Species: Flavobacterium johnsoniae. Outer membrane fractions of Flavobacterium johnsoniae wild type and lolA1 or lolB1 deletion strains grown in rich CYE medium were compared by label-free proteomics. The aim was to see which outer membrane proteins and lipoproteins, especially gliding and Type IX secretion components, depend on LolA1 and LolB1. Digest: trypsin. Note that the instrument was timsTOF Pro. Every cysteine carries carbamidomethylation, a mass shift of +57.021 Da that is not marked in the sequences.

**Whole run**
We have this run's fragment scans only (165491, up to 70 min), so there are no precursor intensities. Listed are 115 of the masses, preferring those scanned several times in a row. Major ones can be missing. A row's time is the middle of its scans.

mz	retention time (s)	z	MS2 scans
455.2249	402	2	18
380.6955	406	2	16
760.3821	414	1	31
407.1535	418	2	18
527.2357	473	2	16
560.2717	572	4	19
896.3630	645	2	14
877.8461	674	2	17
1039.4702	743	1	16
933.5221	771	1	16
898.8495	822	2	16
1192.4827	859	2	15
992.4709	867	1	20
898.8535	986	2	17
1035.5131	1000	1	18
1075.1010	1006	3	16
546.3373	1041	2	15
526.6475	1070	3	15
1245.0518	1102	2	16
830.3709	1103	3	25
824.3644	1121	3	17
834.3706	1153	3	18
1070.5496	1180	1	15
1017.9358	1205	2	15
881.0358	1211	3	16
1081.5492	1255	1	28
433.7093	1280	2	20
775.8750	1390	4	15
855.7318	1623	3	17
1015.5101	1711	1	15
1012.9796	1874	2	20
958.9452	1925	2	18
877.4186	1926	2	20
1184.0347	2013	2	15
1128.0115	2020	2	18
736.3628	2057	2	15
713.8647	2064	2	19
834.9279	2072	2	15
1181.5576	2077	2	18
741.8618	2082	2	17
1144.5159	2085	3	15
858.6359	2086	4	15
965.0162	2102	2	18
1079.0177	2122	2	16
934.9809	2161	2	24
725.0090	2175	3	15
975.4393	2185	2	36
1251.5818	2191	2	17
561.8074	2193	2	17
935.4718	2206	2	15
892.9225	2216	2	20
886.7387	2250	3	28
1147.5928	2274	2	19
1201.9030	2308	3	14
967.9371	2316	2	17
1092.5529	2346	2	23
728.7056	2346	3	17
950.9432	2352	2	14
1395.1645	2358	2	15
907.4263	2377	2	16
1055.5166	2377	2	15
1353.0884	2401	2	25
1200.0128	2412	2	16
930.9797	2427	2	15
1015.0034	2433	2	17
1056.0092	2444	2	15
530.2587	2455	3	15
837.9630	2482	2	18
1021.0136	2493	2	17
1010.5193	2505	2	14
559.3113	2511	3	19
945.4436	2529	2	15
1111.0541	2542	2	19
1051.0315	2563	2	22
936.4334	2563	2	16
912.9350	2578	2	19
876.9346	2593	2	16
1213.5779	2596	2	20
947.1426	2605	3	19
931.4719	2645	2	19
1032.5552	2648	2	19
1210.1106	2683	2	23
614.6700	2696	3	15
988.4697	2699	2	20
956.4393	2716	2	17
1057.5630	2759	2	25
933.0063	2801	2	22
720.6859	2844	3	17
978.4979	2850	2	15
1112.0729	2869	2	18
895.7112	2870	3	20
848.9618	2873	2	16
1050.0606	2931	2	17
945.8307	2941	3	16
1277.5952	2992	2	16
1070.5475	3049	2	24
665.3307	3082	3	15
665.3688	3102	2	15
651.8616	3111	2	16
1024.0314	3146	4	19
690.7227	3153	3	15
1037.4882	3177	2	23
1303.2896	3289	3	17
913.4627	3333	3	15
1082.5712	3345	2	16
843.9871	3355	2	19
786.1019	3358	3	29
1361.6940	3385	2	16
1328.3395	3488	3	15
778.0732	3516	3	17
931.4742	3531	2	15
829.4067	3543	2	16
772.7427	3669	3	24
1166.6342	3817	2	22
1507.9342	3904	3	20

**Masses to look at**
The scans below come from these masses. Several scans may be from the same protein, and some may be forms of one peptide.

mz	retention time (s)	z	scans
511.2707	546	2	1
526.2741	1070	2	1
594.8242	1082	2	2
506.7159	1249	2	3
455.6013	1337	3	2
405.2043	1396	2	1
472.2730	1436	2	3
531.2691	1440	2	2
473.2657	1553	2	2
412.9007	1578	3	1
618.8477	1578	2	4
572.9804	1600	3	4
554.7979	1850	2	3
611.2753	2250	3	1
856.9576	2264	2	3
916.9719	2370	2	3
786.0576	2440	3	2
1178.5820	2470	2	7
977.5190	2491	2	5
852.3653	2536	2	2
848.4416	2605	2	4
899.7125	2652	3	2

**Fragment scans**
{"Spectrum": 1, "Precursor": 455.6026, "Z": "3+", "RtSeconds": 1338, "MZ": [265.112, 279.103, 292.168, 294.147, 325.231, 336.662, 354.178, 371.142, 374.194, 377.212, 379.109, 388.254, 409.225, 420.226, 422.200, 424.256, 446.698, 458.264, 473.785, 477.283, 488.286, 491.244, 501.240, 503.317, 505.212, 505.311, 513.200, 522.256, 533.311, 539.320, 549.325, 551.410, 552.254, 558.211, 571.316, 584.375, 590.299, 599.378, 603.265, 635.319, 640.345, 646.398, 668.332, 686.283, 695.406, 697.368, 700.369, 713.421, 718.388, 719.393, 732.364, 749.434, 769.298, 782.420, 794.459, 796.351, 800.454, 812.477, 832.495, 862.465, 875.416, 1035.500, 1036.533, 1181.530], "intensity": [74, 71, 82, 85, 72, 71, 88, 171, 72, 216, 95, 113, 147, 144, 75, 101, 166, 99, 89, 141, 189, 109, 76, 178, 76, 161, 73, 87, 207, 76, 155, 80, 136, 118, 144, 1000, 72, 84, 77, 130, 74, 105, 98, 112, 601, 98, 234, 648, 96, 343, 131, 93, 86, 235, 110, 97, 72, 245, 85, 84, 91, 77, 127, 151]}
Matches: {"KYAGIISEVEKK": "90%"}
Protein: GldM (gldM, Q5EGM3)
Fragment matches: 503.32 [y4], 719.39 [y6], 292.17 [b2], 420.23 [b4], 533.31 [b5], 646.40 [b6], 862.47 [b8]

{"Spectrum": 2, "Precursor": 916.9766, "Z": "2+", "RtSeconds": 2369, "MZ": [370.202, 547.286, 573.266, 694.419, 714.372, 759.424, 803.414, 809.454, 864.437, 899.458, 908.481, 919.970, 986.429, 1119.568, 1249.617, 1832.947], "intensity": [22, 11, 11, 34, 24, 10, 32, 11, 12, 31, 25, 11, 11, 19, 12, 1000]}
Matches: {"VQAASKEFYDYIGTLK": "90%"}
Protein: GldM (gldM, Q5EGM3)
Fragment matches: 694.42 [y6], 809.45 [y7], 1119.57 [y9], 803.41 [y14++], 370.20 [b4], 714.37 [b7], 1832.95 [p]

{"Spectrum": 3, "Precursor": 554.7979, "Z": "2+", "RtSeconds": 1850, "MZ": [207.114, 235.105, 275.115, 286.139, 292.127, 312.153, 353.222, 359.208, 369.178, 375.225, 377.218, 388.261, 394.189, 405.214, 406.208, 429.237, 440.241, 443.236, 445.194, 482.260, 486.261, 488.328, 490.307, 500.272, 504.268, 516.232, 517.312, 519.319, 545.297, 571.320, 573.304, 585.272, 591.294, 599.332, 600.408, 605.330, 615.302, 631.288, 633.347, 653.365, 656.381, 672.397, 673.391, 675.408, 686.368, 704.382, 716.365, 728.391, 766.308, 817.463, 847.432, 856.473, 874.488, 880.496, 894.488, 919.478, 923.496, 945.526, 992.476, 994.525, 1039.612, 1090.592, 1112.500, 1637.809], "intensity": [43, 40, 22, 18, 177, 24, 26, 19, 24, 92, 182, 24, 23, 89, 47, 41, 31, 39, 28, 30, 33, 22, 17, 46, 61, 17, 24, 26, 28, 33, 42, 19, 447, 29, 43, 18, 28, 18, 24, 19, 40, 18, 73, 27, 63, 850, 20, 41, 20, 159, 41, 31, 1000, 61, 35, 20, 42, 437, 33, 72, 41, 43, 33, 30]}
Matches: {"YAGIISEVEK": "99%"}
Protein: GldM (gldM, Q5EGM3)
Fragment matches: 375.23 [y3], 504.27 [y4], 591.29 [y5], 704.38 [y6], 817.46 [y7], 874.49 [y8], 945.53 [y9], 235.11 [b2], 292.13 [b3], 405.21 [b4], 605.33 [b6], 486.26 [y4-H2O], 686.37 [y6-H2O], 856.47 [y8-H2O], 429.24 [y8-NH3++], 716.37 [b7-H2O], 207.11 [a2], 377.22 [a4], 445.19 [int. SEVE]

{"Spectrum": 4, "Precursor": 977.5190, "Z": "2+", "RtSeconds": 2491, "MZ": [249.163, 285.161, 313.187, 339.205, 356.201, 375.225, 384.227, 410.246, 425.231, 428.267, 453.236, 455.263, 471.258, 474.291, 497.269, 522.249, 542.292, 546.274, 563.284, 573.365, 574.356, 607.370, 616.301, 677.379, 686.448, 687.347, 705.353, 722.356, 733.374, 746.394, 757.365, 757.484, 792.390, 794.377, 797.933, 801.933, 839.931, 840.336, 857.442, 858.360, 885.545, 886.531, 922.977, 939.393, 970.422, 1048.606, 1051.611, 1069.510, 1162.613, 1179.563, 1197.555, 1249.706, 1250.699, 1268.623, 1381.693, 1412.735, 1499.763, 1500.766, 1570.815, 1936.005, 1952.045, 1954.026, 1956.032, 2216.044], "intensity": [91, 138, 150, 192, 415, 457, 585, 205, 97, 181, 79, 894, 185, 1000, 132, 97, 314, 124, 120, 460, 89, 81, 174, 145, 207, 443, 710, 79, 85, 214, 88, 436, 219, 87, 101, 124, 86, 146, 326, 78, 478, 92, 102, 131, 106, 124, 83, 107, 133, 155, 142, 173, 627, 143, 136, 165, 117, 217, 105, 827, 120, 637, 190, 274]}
Matches: {"AAVAAASYSNYQAIVVLDK": "99%"}
Protein: GldM (gldM, Q5EGM3)
Fragment matches: 375.23 [y3], 474.29 [y4], 573.37 [y5], 686.45 [y6], 757.48 [y7], 885.55 [y8], 1048.61 [y9], 1412.74 [y12], 1499.76 [y13], 1570.82 [y14], 313.19 [b4], 384.23 [b5], 455.26 [b6], 542.29 [b7], 705.35 [b8], 792.39 [b9], 1069.51 [b11], 1197.56 [b12], 1381.69 [b14], 687.35 [b8-H2O], 1179.56 [b12-H2O], 1954.03 [p]

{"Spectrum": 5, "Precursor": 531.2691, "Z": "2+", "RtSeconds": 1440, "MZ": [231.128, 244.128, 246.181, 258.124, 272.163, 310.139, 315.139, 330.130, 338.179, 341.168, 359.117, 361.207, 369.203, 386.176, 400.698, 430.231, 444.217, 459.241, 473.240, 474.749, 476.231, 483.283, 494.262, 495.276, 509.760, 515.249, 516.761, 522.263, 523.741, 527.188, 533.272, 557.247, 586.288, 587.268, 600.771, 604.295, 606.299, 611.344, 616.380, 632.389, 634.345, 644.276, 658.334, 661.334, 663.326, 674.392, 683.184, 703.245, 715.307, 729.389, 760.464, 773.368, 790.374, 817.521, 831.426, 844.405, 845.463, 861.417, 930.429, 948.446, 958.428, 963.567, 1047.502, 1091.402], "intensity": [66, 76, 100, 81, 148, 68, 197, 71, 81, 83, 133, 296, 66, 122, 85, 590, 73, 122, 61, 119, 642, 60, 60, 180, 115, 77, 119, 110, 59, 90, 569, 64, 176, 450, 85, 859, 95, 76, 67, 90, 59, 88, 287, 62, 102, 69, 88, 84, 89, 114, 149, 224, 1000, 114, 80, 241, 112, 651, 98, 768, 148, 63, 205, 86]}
Matches: {"LSAWQN(deam)DVK": "95%"}
Protein: GldM (gldM, Q5EGM3)
Fragment matches: 246.18 [y2], 361.21 [y3], 476.23 [y4], 604.30 [y5], 790.37 [y6], 861.42 [y7], 948.45 [y8], 272.16 [b3], 586.29 [b5], 587.27 [y5-NH3], 930.43 [y8-H2O], 522.26 [p-H2O++], 258.12 [int. AW], 330.13 [int. N(deam)DV]

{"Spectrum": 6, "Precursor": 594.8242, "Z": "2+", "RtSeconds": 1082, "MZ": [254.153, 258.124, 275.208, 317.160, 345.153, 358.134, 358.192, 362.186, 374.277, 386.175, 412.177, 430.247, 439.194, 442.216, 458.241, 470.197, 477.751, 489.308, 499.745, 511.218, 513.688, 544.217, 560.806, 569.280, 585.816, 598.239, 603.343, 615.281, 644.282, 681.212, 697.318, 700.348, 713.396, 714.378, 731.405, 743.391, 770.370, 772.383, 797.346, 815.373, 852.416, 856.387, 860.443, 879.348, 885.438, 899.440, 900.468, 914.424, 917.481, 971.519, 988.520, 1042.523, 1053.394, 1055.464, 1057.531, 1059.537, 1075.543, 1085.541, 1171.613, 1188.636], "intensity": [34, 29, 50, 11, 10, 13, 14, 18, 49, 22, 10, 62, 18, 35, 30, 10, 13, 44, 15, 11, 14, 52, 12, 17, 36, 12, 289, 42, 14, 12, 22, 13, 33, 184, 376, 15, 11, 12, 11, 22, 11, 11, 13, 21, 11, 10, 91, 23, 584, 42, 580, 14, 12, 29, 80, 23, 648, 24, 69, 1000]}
Relative to scan 5, the neutral mass is about 127.11 Da heavier. Shifted by that mass: scan 5's y4 to 603.34 (y5 here), y5 to 731.41 (y6 here), y6 to 917.48 (y7 here), y7 to 988.52 (y8 here), y8 to 1075.54 (y9 here).
Matches: {"LSAWQNDVKK": "99%"}
Protein: GldM (gldM, Q5EGM3)
Fragment matches: 275.21 [y2], 374.28 [y3], 489.31 [y4], 603.34 [y5], 731.41 [y6], 917.48 [y7], 988.52 [y8], 1075.54 [y9], 458.24 [b4], 700.35 [b6], 815.37 [b7], 914.42 [b8], 1042.52 [b9], 713.40 [y6-H2O], 714.38 [y6-NH3], 900.47 [y7-NH3], 1057.53 [y9-H2O], 254.15 [b3-H2O], 569.28 [b5-NH3], 797.35 [b7-H2O], 430.25 [a4], 585.82 [p-H2O++], 1188.64 [p], 258.12 [int. AW], 345.15 [int. SAW], 358.13 [int. QND], 544.22 [int. WQND]

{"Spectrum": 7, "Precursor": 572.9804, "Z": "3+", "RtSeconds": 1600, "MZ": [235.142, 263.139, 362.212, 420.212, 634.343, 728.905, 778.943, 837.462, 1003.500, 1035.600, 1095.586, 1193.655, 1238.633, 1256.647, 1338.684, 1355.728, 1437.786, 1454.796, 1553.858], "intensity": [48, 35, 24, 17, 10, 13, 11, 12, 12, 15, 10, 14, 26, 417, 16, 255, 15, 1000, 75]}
Matches: {"YVVVPRPNSATISADK": "90%"}
Protein: GldM (gldM, Q5EGM3)
Fragment matches: 420.21 [y4], 634.34 [y6], 1003.50 [y10], 1256.65 [y12], 1355.73 [y13], 1454.80 [y14], 1553.86 [y15], 263.14 [b2], 362.21 [b3], 1238.63 [y12-H2O], 1338.68 [y13-NH3], 1437.79 [b14-H2O], 235.14 [a2]

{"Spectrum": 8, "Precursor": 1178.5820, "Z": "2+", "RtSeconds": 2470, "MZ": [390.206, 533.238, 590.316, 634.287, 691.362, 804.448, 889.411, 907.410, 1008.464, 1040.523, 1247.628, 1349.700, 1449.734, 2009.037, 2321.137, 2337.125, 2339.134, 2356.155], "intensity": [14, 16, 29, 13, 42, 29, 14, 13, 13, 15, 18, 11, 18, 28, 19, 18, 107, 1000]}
Matches: {"FEAANTSSVTTNESLLTSLDQK": "99%"}
Protein: GldM (gldM, Q5EGM3)
Fragment matches: 390.21 [y3], 590.32 [y5], 691.36 [y6], 804.45 [y7], 1247.63 [y11], 1449.73 [y13], 2009.04 [y19], 1040.52 [y20++], 533.24 [b5], 634.29 [b6], 907.41 [b9], 1008.46 [b10], 889.41 [b9-H2O], 2356.16 [p]

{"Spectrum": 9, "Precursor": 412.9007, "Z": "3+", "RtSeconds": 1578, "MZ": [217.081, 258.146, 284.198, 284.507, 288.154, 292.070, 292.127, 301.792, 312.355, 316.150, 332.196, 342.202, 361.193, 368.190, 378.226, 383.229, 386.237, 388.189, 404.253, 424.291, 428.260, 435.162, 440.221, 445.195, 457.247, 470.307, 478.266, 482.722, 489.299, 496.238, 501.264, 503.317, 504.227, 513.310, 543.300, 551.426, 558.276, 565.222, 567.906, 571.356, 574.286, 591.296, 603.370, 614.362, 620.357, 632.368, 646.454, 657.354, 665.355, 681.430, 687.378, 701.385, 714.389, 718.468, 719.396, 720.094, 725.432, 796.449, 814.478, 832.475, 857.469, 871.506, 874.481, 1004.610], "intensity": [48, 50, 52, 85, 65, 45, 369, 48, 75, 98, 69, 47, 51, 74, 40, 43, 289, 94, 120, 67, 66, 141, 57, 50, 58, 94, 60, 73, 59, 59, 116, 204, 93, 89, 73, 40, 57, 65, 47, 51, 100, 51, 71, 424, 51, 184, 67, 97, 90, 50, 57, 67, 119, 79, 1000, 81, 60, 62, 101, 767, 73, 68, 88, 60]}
Relative to scan 3, this peptide measures about 128.10 Da heavier. Shared peaks include that scan's b3. Moved by the same mass: that scan's y3 to 503.32 (y4 here), y4 to 632.37 (y5 here), y5 to 719.40 (y6 here), y6 to 832.48 (y7 here).
Matches: {"YAGIISEVEKK": "99%"}
Protein: GldM (gldM, Q5EGM3)
Fragment matches: 404.25 [y3], 503.32 [y4], 632.37 [y5], 719.40 [y6], 832.48 [y7], 292.13 [b3], 386.24 [y3-H2O], 614.36 [y5-H2O], 701.39 [y6-H2O], 814.48 [y7-H2O], 217.08 [int. SE], 258.15 [int. EK], 284.20 [int. GII], 316.15 [int. SEV], 445.20 [int. SEVE]

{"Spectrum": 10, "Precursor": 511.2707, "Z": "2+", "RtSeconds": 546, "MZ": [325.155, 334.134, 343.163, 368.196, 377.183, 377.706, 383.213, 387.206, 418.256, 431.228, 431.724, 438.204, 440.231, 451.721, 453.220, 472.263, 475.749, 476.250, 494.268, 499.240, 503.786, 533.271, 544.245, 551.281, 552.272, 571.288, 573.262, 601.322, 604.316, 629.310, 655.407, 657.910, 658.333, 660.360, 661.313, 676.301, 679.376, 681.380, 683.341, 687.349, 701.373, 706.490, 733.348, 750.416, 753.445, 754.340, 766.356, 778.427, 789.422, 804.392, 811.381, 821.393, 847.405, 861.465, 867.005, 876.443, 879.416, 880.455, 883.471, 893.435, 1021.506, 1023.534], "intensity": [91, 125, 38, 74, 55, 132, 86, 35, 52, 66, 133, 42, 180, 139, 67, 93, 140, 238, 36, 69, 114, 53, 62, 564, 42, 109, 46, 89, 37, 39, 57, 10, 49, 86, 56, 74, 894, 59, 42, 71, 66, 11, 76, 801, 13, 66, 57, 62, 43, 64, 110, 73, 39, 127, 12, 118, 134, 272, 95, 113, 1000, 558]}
Matches: {"AAEAKGEFAK": "99%"}
Protein: GldM (gldM, Q5EGM3)
Fragment matches: 494.27 [y4], 551.28 [y5], 679.38 [y6], 750.42 [y7], 440.23 [y8++], 475.75 [y9++], 343.16 [b4], 804.39 [b8], 476.25 [y4-H2O], 533.27 [y5-H2O], 431.23 [y8-H2O++], 431.72 [y8-NH3++], 325.16 [b4-H2O]

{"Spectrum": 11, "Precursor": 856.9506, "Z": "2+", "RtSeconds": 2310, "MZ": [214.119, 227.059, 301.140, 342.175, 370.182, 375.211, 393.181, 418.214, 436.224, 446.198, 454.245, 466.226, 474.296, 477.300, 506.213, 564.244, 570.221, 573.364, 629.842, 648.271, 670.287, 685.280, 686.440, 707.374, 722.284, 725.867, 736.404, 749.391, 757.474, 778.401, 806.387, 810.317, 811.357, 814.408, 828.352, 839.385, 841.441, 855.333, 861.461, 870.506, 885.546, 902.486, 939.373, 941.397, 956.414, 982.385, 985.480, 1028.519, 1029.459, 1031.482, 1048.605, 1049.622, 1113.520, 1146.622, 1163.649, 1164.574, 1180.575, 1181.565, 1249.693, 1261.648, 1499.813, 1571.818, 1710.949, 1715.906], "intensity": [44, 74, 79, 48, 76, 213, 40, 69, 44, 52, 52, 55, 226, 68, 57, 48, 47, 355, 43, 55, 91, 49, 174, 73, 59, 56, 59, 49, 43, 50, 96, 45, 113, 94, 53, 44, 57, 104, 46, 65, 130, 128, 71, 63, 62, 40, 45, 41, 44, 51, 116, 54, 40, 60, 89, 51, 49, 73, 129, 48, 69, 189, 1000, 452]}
Compared with scan 4, the neutral mass is about 241.14 Da lighter. Shared peaks include that scan's y4, y5, y6, y7, y8 and y9. Moved by the same mass: that scan's b6 to 214.12 (b3 here), b12 to 956.41 (b9 here).
Matches: {"AAASYSNYQAIVVLDK": "99%"}
Protein: GldM (gldM, Q5EGM3)
Fragment matches: 474.30 [y4], 573.36 [y5], 686.44 [y6], 757.47 [y7], 885.55 [y8], 1048.61 [y9], 1249.69 [y11], 214.12 [b3], 828.35 [b8], 956.41 [b9], 446.20 [b5-H2O], 648.27 [b7-NH3], 939.37 [b9-NH3], 393.18 [int. AASY]

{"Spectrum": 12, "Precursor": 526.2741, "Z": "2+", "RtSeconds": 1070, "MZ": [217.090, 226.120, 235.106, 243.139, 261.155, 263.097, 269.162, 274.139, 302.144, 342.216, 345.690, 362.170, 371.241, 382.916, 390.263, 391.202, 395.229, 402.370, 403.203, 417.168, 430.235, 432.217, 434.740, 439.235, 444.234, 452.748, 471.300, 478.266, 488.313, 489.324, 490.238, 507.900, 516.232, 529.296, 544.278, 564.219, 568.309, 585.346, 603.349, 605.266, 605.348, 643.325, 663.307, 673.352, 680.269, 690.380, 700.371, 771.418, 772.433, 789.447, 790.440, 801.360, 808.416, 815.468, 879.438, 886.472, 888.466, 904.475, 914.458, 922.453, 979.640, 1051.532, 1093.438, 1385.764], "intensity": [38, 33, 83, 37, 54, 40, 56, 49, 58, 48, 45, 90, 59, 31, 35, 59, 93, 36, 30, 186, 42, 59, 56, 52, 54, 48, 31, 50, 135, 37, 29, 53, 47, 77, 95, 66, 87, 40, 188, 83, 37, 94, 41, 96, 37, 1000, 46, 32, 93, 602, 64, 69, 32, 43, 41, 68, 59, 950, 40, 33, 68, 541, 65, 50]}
Matches: {"FDVSDVKNK": "99%"}
Protein: GldM (gldM, Q5EGM3)
Fragment matches: 261.16 [y2], 488.31 [y4], 603.35 [y5], 690.38 [y6], 345.69 [y6++], 789.45 [y7], 395.23 [y7++], 904.48 [y8], 452.75 [y8++], 362.17 [b3], 564.22 [b5], 663.31 [b6], 371.24 [y3-H2O], 471.30 [y4-NH3], 585.35 [y5-H2O], 673.35 [y6-NH3], 772.43 [y7-NH3], 886.47 [y8-H2O], 444.23 [y8-NH3++], 235.11 [a2], 342.22 [int. VKN]

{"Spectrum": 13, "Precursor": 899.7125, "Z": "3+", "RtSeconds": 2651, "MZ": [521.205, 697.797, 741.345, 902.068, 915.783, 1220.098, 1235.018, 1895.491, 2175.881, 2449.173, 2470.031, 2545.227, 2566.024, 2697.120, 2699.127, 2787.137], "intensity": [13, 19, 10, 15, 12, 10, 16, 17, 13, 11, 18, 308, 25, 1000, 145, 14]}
Matches: {"MPYEAMDRGDNIDDWFTGDGYTK": "60%"}
Protein: GldM (gldM, Q5EGM3), if the peptide is right
Fragment matches: 741.35 [y7], 1235.02 [y21++], 521.21 [b4], 2697.12 [p]

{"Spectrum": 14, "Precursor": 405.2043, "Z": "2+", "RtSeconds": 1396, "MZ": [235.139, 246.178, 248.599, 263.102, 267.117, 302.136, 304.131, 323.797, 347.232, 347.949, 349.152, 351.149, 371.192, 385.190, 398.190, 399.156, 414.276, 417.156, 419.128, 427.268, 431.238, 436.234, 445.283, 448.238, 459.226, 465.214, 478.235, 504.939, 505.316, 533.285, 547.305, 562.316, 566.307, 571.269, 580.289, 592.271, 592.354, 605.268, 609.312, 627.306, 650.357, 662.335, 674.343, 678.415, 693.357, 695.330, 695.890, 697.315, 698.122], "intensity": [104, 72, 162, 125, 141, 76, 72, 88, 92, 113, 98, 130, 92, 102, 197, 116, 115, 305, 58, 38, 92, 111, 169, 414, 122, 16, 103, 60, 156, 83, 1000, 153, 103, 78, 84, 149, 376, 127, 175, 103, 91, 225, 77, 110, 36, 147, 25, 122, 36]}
Relative to scan 12, this peptide measures about 242.14 Da lighter. Shifted by that mass: that scan's y4 to 246.18 (y2 here), y6 to 448.24 (y4 here), y7 to 547.31 (y5 here), y8 to 662.34 (y6 here).
Matches: {"FDVSDVK": "65%"}
Protein: GldM (gldM, Q5EGM3), if the peptide is right
Fragment matches: 246.18 [y2], 448.24 [y4], 547.31 [y5], 662.34 [y6], 263.10 [b2], 302.14 [int. DVS]

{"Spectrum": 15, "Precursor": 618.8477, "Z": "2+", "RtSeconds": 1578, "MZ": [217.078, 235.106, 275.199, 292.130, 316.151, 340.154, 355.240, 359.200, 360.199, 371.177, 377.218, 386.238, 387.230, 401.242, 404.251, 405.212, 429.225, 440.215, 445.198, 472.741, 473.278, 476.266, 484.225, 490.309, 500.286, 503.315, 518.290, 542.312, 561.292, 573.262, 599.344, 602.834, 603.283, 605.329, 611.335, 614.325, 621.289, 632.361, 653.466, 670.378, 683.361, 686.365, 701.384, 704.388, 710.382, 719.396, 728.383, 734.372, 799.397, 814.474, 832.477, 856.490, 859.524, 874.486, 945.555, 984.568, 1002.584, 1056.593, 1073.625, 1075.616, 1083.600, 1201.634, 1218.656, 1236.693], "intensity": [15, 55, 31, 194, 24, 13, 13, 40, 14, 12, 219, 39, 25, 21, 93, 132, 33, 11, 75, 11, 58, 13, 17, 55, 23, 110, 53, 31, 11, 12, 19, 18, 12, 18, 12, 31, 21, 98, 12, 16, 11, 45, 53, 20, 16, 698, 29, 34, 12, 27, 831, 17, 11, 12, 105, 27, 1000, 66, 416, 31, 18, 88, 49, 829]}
Same neutral mass as scan 9, in a different charge state and at about the same time. Recurring here: scan 9's b3, y3, y4, y5, y6 and y7.
Matches: {"YAGIISEVEKK": "99%"}
Protein: GldM (gldM, Q5EGM3)
Fragment matches: 404.25 [y3], 503.32 [y4], 632.36 [y5], 719.40 [y6], 360.20 [y6++], 832.48 [y7], 945.56 [y8], 473.28 [y8++], 1002.58 [y9], 1073.63 [y10], 235.11 [b2], 292.13 [b3], 405.21 [b4], 518.29 [b5], 605.33 [b6], 734.37 [b7], 386.24 [y3-H2O], 387.23 [y3-NH3], 701.38 [y6-H2O], 814.47 [y7-H2O], 984.57 [y9-H2O], 1056.59 [y10-NH3], 500.29 [b5-H2O], 377.22 [a4], 316.15 [int. SEV]

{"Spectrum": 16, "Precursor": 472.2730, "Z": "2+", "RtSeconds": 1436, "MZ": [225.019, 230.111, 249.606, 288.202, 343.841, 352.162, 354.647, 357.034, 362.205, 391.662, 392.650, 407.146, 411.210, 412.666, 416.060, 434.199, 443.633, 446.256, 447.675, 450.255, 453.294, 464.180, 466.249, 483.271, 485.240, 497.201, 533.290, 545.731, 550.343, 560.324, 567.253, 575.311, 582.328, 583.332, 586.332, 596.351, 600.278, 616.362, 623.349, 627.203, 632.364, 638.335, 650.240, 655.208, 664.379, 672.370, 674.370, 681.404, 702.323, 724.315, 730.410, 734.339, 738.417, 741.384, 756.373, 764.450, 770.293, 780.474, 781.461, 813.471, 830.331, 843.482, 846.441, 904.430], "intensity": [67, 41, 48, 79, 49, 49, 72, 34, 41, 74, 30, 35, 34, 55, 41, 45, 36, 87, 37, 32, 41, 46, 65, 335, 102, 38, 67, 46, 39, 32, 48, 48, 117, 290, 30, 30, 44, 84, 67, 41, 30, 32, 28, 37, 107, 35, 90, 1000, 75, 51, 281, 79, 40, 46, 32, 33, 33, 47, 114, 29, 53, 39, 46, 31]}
Compared with scan 7, this peptide measures about 773.39 Da lighter. Shared peaks include that scan's b3. Shifted by that mass: scan 7's y10 to 230.11 (y2 here), y12 to 483.27 (y4 here), y13 to 582.33 (y5 here), y14 to 681.40 (y6 here), y15 to 780.47 (y7 here).
Matches: {"YVVVPRPN": "98%"}
Protein: GldM (gldM, Q5EGM3)
Fragment matches: 230.11 [y2], 483.27 [y4], 582.33 [y5], 681.40 [y6], 780.47 [y7], 362.21 [b3], 466.25 [y4-NH3], 664.38 [y6-NH3]

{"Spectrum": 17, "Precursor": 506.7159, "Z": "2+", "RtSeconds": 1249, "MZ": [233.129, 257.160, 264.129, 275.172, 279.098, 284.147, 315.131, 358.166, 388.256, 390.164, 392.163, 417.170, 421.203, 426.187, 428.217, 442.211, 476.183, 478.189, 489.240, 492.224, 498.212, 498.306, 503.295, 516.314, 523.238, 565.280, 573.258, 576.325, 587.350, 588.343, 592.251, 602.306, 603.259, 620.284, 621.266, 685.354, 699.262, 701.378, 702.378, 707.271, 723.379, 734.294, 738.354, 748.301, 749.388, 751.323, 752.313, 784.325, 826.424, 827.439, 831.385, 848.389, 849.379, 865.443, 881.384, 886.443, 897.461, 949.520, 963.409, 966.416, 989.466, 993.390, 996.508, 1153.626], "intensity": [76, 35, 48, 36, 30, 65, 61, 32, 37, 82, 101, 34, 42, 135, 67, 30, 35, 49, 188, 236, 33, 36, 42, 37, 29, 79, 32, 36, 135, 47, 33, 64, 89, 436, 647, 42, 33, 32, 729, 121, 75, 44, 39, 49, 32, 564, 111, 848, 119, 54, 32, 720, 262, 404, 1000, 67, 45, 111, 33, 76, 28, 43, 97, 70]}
Matches: {"MPYEAMDR": "99%"}
Protein: GldM (gldM, Q5EGM3)
Fragment matches: 492.22 [y4], 621.27 [y5], 784.33 [y6], 881.38 [y7], 392.16 [b3], 592.25 [b5], 603.26 [y5-H2O], 390.16 [int. PYE], 707.27 [int. PYEAMD]

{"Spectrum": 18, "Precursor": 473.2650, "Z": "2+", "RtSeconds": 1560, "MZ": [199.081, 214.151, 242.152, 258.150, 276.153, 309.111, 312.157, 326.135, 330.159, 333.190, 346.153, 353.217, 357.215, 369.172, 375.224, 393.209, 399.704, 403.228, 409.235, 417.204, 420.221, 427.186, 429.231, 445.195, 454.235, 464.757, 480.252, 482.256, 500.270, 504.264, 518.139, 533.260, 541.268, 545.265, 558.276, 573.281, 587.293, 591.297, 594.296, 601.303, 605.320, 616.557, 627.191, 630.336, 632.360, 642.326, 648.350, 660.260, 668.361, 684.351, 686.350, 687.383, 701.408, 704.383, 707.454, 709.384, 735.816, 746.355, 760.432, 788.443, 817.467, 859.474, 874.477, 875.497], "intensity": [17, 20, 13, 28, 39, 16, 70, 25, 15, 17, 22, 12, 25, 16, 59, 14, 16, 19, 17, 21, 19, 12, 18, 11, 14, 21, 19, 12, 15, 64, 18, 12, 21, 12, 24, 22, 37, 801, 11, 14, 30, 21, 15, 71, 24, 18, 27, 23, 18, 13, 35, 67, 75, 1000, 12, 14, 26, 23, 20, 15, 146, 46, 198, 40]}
Relative to scan 3, the neutral mass is about 163.07 Da lighter. The peaks in common include that scan's y3, y4, y5, y6, y7 and y8. Shifted by that mass: that scan's b4 to 242.15 (b3 here).
Matches: {"AGIISEVEK": "99%"}
Protein: GldM (gldM, Q5EGM3)
Fragment matches: 276.15 [y2], 375.22 [y3], 504.26 [y4], 591.30 [y5], 704.38 [y6], 817.47 [y7], 409.24 [y7++], 874.48 [y8], 242.15 [b3], 258.15 [y2-H2O], 357.22 [y3-H2O], 573.28 [y5-H2O], 429.23 [y8-NH3++], 214.15 [a3], 464.76 [p-NH3++], 445.20 [int. SEVE]

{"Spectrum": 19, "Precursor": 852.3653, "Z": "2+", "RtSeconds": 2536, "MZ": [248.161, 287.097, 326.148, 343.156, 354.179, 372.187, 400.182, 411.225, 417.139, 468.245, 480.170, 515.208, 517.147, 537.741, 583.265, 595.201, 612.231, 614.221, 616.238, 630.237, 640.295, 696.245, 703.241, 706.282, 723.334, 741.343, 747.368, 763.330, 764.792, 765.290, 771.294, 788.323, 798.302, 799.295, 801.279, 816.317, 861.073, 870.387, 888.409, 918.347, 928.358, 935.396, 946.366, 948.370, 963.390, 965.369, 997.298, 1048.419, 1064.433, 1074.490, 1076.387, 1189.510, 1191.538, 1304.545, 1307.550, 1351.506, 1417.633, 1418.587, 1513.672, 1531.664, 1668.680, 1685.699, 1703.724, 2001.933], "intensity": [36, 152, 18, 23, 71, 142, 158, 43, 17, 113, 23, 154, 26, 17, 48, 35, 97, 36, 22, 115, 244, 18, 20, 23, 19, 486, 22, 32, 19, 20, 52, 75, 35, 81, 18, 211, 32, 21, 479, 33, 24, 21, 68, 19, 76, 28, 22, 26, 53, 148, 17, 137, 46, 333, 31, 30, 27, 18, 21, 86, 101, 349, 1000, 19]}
Matches: {"GDNIDDWFTGDGYTK": "99%"}
Protein: GldM (gldM, Q5EGM3)
Fragment matches: 248.16 [y2], 411.23 [y3], 468.25 [y4], 583.27 [y5], 640.30 [y6], 741.34 [y7], 888.41 [y8], 1074.49 [y9], 537.74 [y9++], 1189.51 [y10], 1304.55 [y11], 1417.63 [y12], 1531.66 [y13], 287.10 [b3], 400.18 [b4], 515.21 [b5], 630.24 [b6], 816.32 [b7], 963.39 [b8], 1064.43 [b9], 723.33 [y7-H2O], 1513.67 [y13-H2O], 612.23 [b6-H2O], 798.30 [b7-H2O], 799.30 [b7-NH3], 946.37 [b8-NH3], 372.19 [a4], 788.32 [a7], 935.40 [a8], 1703.72 [p], 417.14 [int. DDW]

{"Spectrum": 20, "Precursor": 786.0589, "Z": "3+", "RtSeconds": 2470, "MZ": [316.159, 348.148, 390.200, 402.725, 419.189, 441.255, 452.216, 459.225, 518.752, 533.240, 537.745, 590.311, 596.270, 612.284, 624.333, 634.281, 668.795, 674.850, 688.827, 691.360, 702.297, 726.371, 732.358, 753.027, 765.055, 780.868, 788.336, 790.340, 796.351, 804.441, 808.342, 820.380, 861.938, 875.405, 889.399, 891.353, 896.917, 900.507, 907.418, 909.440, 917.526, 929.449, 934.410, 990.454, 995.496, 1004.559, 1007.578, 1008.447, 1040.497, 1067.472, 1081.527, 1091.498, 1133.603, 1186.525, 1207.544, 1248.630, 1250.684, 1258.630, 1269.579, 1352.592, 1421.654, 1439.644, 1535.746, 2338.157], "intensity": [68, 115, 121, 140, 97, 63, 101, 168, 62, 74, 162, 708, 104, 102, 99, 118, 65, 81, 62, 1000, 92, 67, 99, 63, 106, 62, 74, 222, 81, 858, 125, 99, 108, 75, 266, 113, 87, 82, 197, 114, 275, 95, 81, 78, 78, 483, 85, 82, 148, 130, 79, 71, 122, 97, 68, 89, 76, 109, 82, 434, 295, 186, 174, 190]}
Same neutral mass as scan 8, in a different charge state and at about the same time. Recurring here: scan 8's b5, b6, b9, b10, y3, y5, y6 and y7.
Matches: {"FEAANTSSVTTNESLLTSLDQK": "99%"}
Protein: GldM (gldM, Q5EGM3)
Fragment matches: 390.20 [y3], 590.31 [y5], 691.36 [y6], 804.44 [y7], 402.73 [y7++], 917.53 [y8], 1004.56 [y9], 1133.60 [y10], 624.33 [y11++], 674.85 [y12++], 861.94 [y16++], 419.19 [b4], 533.24 [b5], 634.28 [b6], 808.34 [b8], 907.42 [b9], 1008.45 [b10], 1352.59 [b13], 1439.64 [b14], 900.51 [y8-NH3], 790.34 [b8-H2O], 889.40 [b9-H2O], 990.45 [b10-H2O], 1091.50 [b11-H2O]

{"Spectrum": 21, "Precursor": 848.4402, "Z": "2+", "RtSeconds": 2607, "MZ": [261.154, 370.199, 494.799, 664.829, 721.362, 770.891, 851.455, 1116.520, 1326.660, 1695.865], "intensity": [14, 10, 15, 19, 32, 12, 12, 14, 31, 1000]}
Matches: {"GVVNPISVSFAGVDANK plus a sodium ion in place of a proton (+21.982 Da), site not determined": "40%"}
Protein: GldM (gldM, Q5EGM3), if the peptide is right
Fragment matches: 261.15 [y2], 1116.52 [y11], 1326.66 [y13], 1695.87 [p]

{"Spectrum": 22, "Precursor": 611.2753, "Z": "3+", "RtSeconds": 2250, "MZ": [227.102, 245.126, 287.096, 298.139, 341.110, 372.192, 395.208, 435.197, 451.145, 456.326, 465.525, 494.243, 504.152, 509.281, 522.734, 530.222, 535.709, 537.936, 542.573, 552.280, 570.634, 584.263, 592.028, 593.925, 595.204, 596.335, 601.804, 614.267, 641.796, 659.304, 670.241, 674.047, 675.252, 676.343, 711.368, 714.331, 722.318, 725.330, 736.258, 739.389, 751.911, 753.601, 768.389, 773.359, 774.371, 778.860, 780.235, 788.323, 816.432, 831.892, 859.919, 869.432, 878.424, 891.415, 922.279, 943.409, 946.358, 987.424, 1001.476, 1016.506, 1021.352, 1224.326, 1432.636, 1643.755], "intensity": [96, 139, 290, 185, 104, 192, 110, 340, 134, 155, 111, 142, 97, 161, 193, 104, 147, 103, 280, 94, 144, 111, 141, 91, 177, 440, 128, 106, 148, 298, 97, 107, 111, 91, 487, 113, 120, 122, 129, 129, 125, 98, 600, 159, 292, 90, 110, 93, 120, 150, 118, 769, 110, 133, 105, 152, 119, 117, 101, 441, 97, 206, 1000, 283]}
Relative to scan 19, this peptide measures about 128.09 Da heavier. Recurring here: that scan's b3. Moved by the same mass: that scan's y4 to 596.34 (y5 here), y5 to 711.37 (y6 here), y6 to 768.39 (y7 here), y7 to 869.43 (y8 here), y8 to 1016.51 (y9 here).
Matches: {"GDNIDDWFTGDGYTKK": "99%"}
Protein: GldM (gldM, Q5EGM3)
Fragment matches: 596.34 [y5], 711.37 [y6], 768.39 [y7], 869.43 [y8], 1016.51 [y9], 601.80 [y10++], 659.30 [y11++], 1432.64 [y12], 773.36 [y13++], 287.10 [b3], 946.36 [b8-NH3], 530.22 [int. IDDW]

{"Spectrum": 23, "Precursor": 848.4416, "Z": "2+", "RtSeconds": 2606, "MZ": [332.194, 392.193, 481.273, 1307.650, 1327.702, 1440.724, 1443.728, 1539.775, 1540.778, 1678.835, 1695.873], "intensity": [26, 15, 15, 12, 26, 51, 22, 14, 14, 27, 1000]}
Matches: {"GVVNPISVSFAGVDANK, carrying a sodium ion in place of a proton (+21.982 Da) at an undetermined site": "40%"}
Protein: GldM (gldM, Q5EGM3), if the peptide is right
Fragment matches: 332.19 [y3], 1440.72 [y14], 1539.78 [y15], 1695.87 [p], 1540.78 [y15 isotope]

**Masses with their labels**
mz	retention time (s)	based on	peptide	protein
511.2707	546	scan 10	AAEAKGEFAK	gldM
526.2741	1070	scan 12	FDVSDVKNK	gldM
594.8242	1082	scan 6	LSAWQNDVKK	gldM
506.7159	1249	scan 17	MPYEAMDR	gldM
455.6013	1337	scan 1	KYAGIISEVEKK	gldM
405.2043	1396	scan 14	FDVSDVK (uncertain)	gldM, if the peptide is right
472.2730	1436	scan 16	YVVVPRPN	gldM
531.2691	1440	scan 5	LSAWQN(deam)DVK	gldM
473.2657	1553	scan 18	AGIISEVEK	gldM
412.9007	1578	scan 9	YAGIISEVEKK	gldM
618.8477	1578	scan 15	YAGIISEVEKK	gldM
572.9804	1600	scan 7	YVVVPRPNSATISADK	gldM
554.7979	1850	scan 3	YAGIISEVEK	gldM
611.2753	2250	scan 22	GDNIDDWFTGDGYTKK	gldM
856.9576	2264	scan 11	AAASYSNYQAIVVLDK	gldM
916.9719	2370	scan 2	VQAASKEFYDYIGTLK	gldM
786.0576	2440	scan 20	FEAANTSSVTTNESLLTSLDQK	gldM
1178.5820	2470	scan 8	FEAANTSSVTTNESLLTSLDQK	gldM
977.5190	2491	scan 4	AAVAAASYSNYQAIVVLDK	gldM
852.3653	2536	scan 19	GDNIDDWFTGDGYTK	gldM
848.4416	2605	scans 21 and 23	GVVNPISVSFAGVDANK plus a sodium ion in place of a proton (+21.982 Da), site not determined (only a guess)	gldM, if the peptide is right
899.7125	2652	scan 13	MPYEAMDRGDNIDDWFTGDGYTK (uncertain)	gldM, if the peptide is right

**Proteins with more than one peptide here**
- Scans 1, 2, 3, 4, 5, 6, 7, 8, 9, 10, 11, 12, 15, 16, 17, 18, 19, 20 and 22: 17 peptides of GldM (gldM, Q5EGM3). These scans cover residues 43-74, 82-97, 113-136, 160-180, 204-213, 226-244 and 317-332 of its 513 residues. Scans 13, 14, 21 and 23 may belong here too.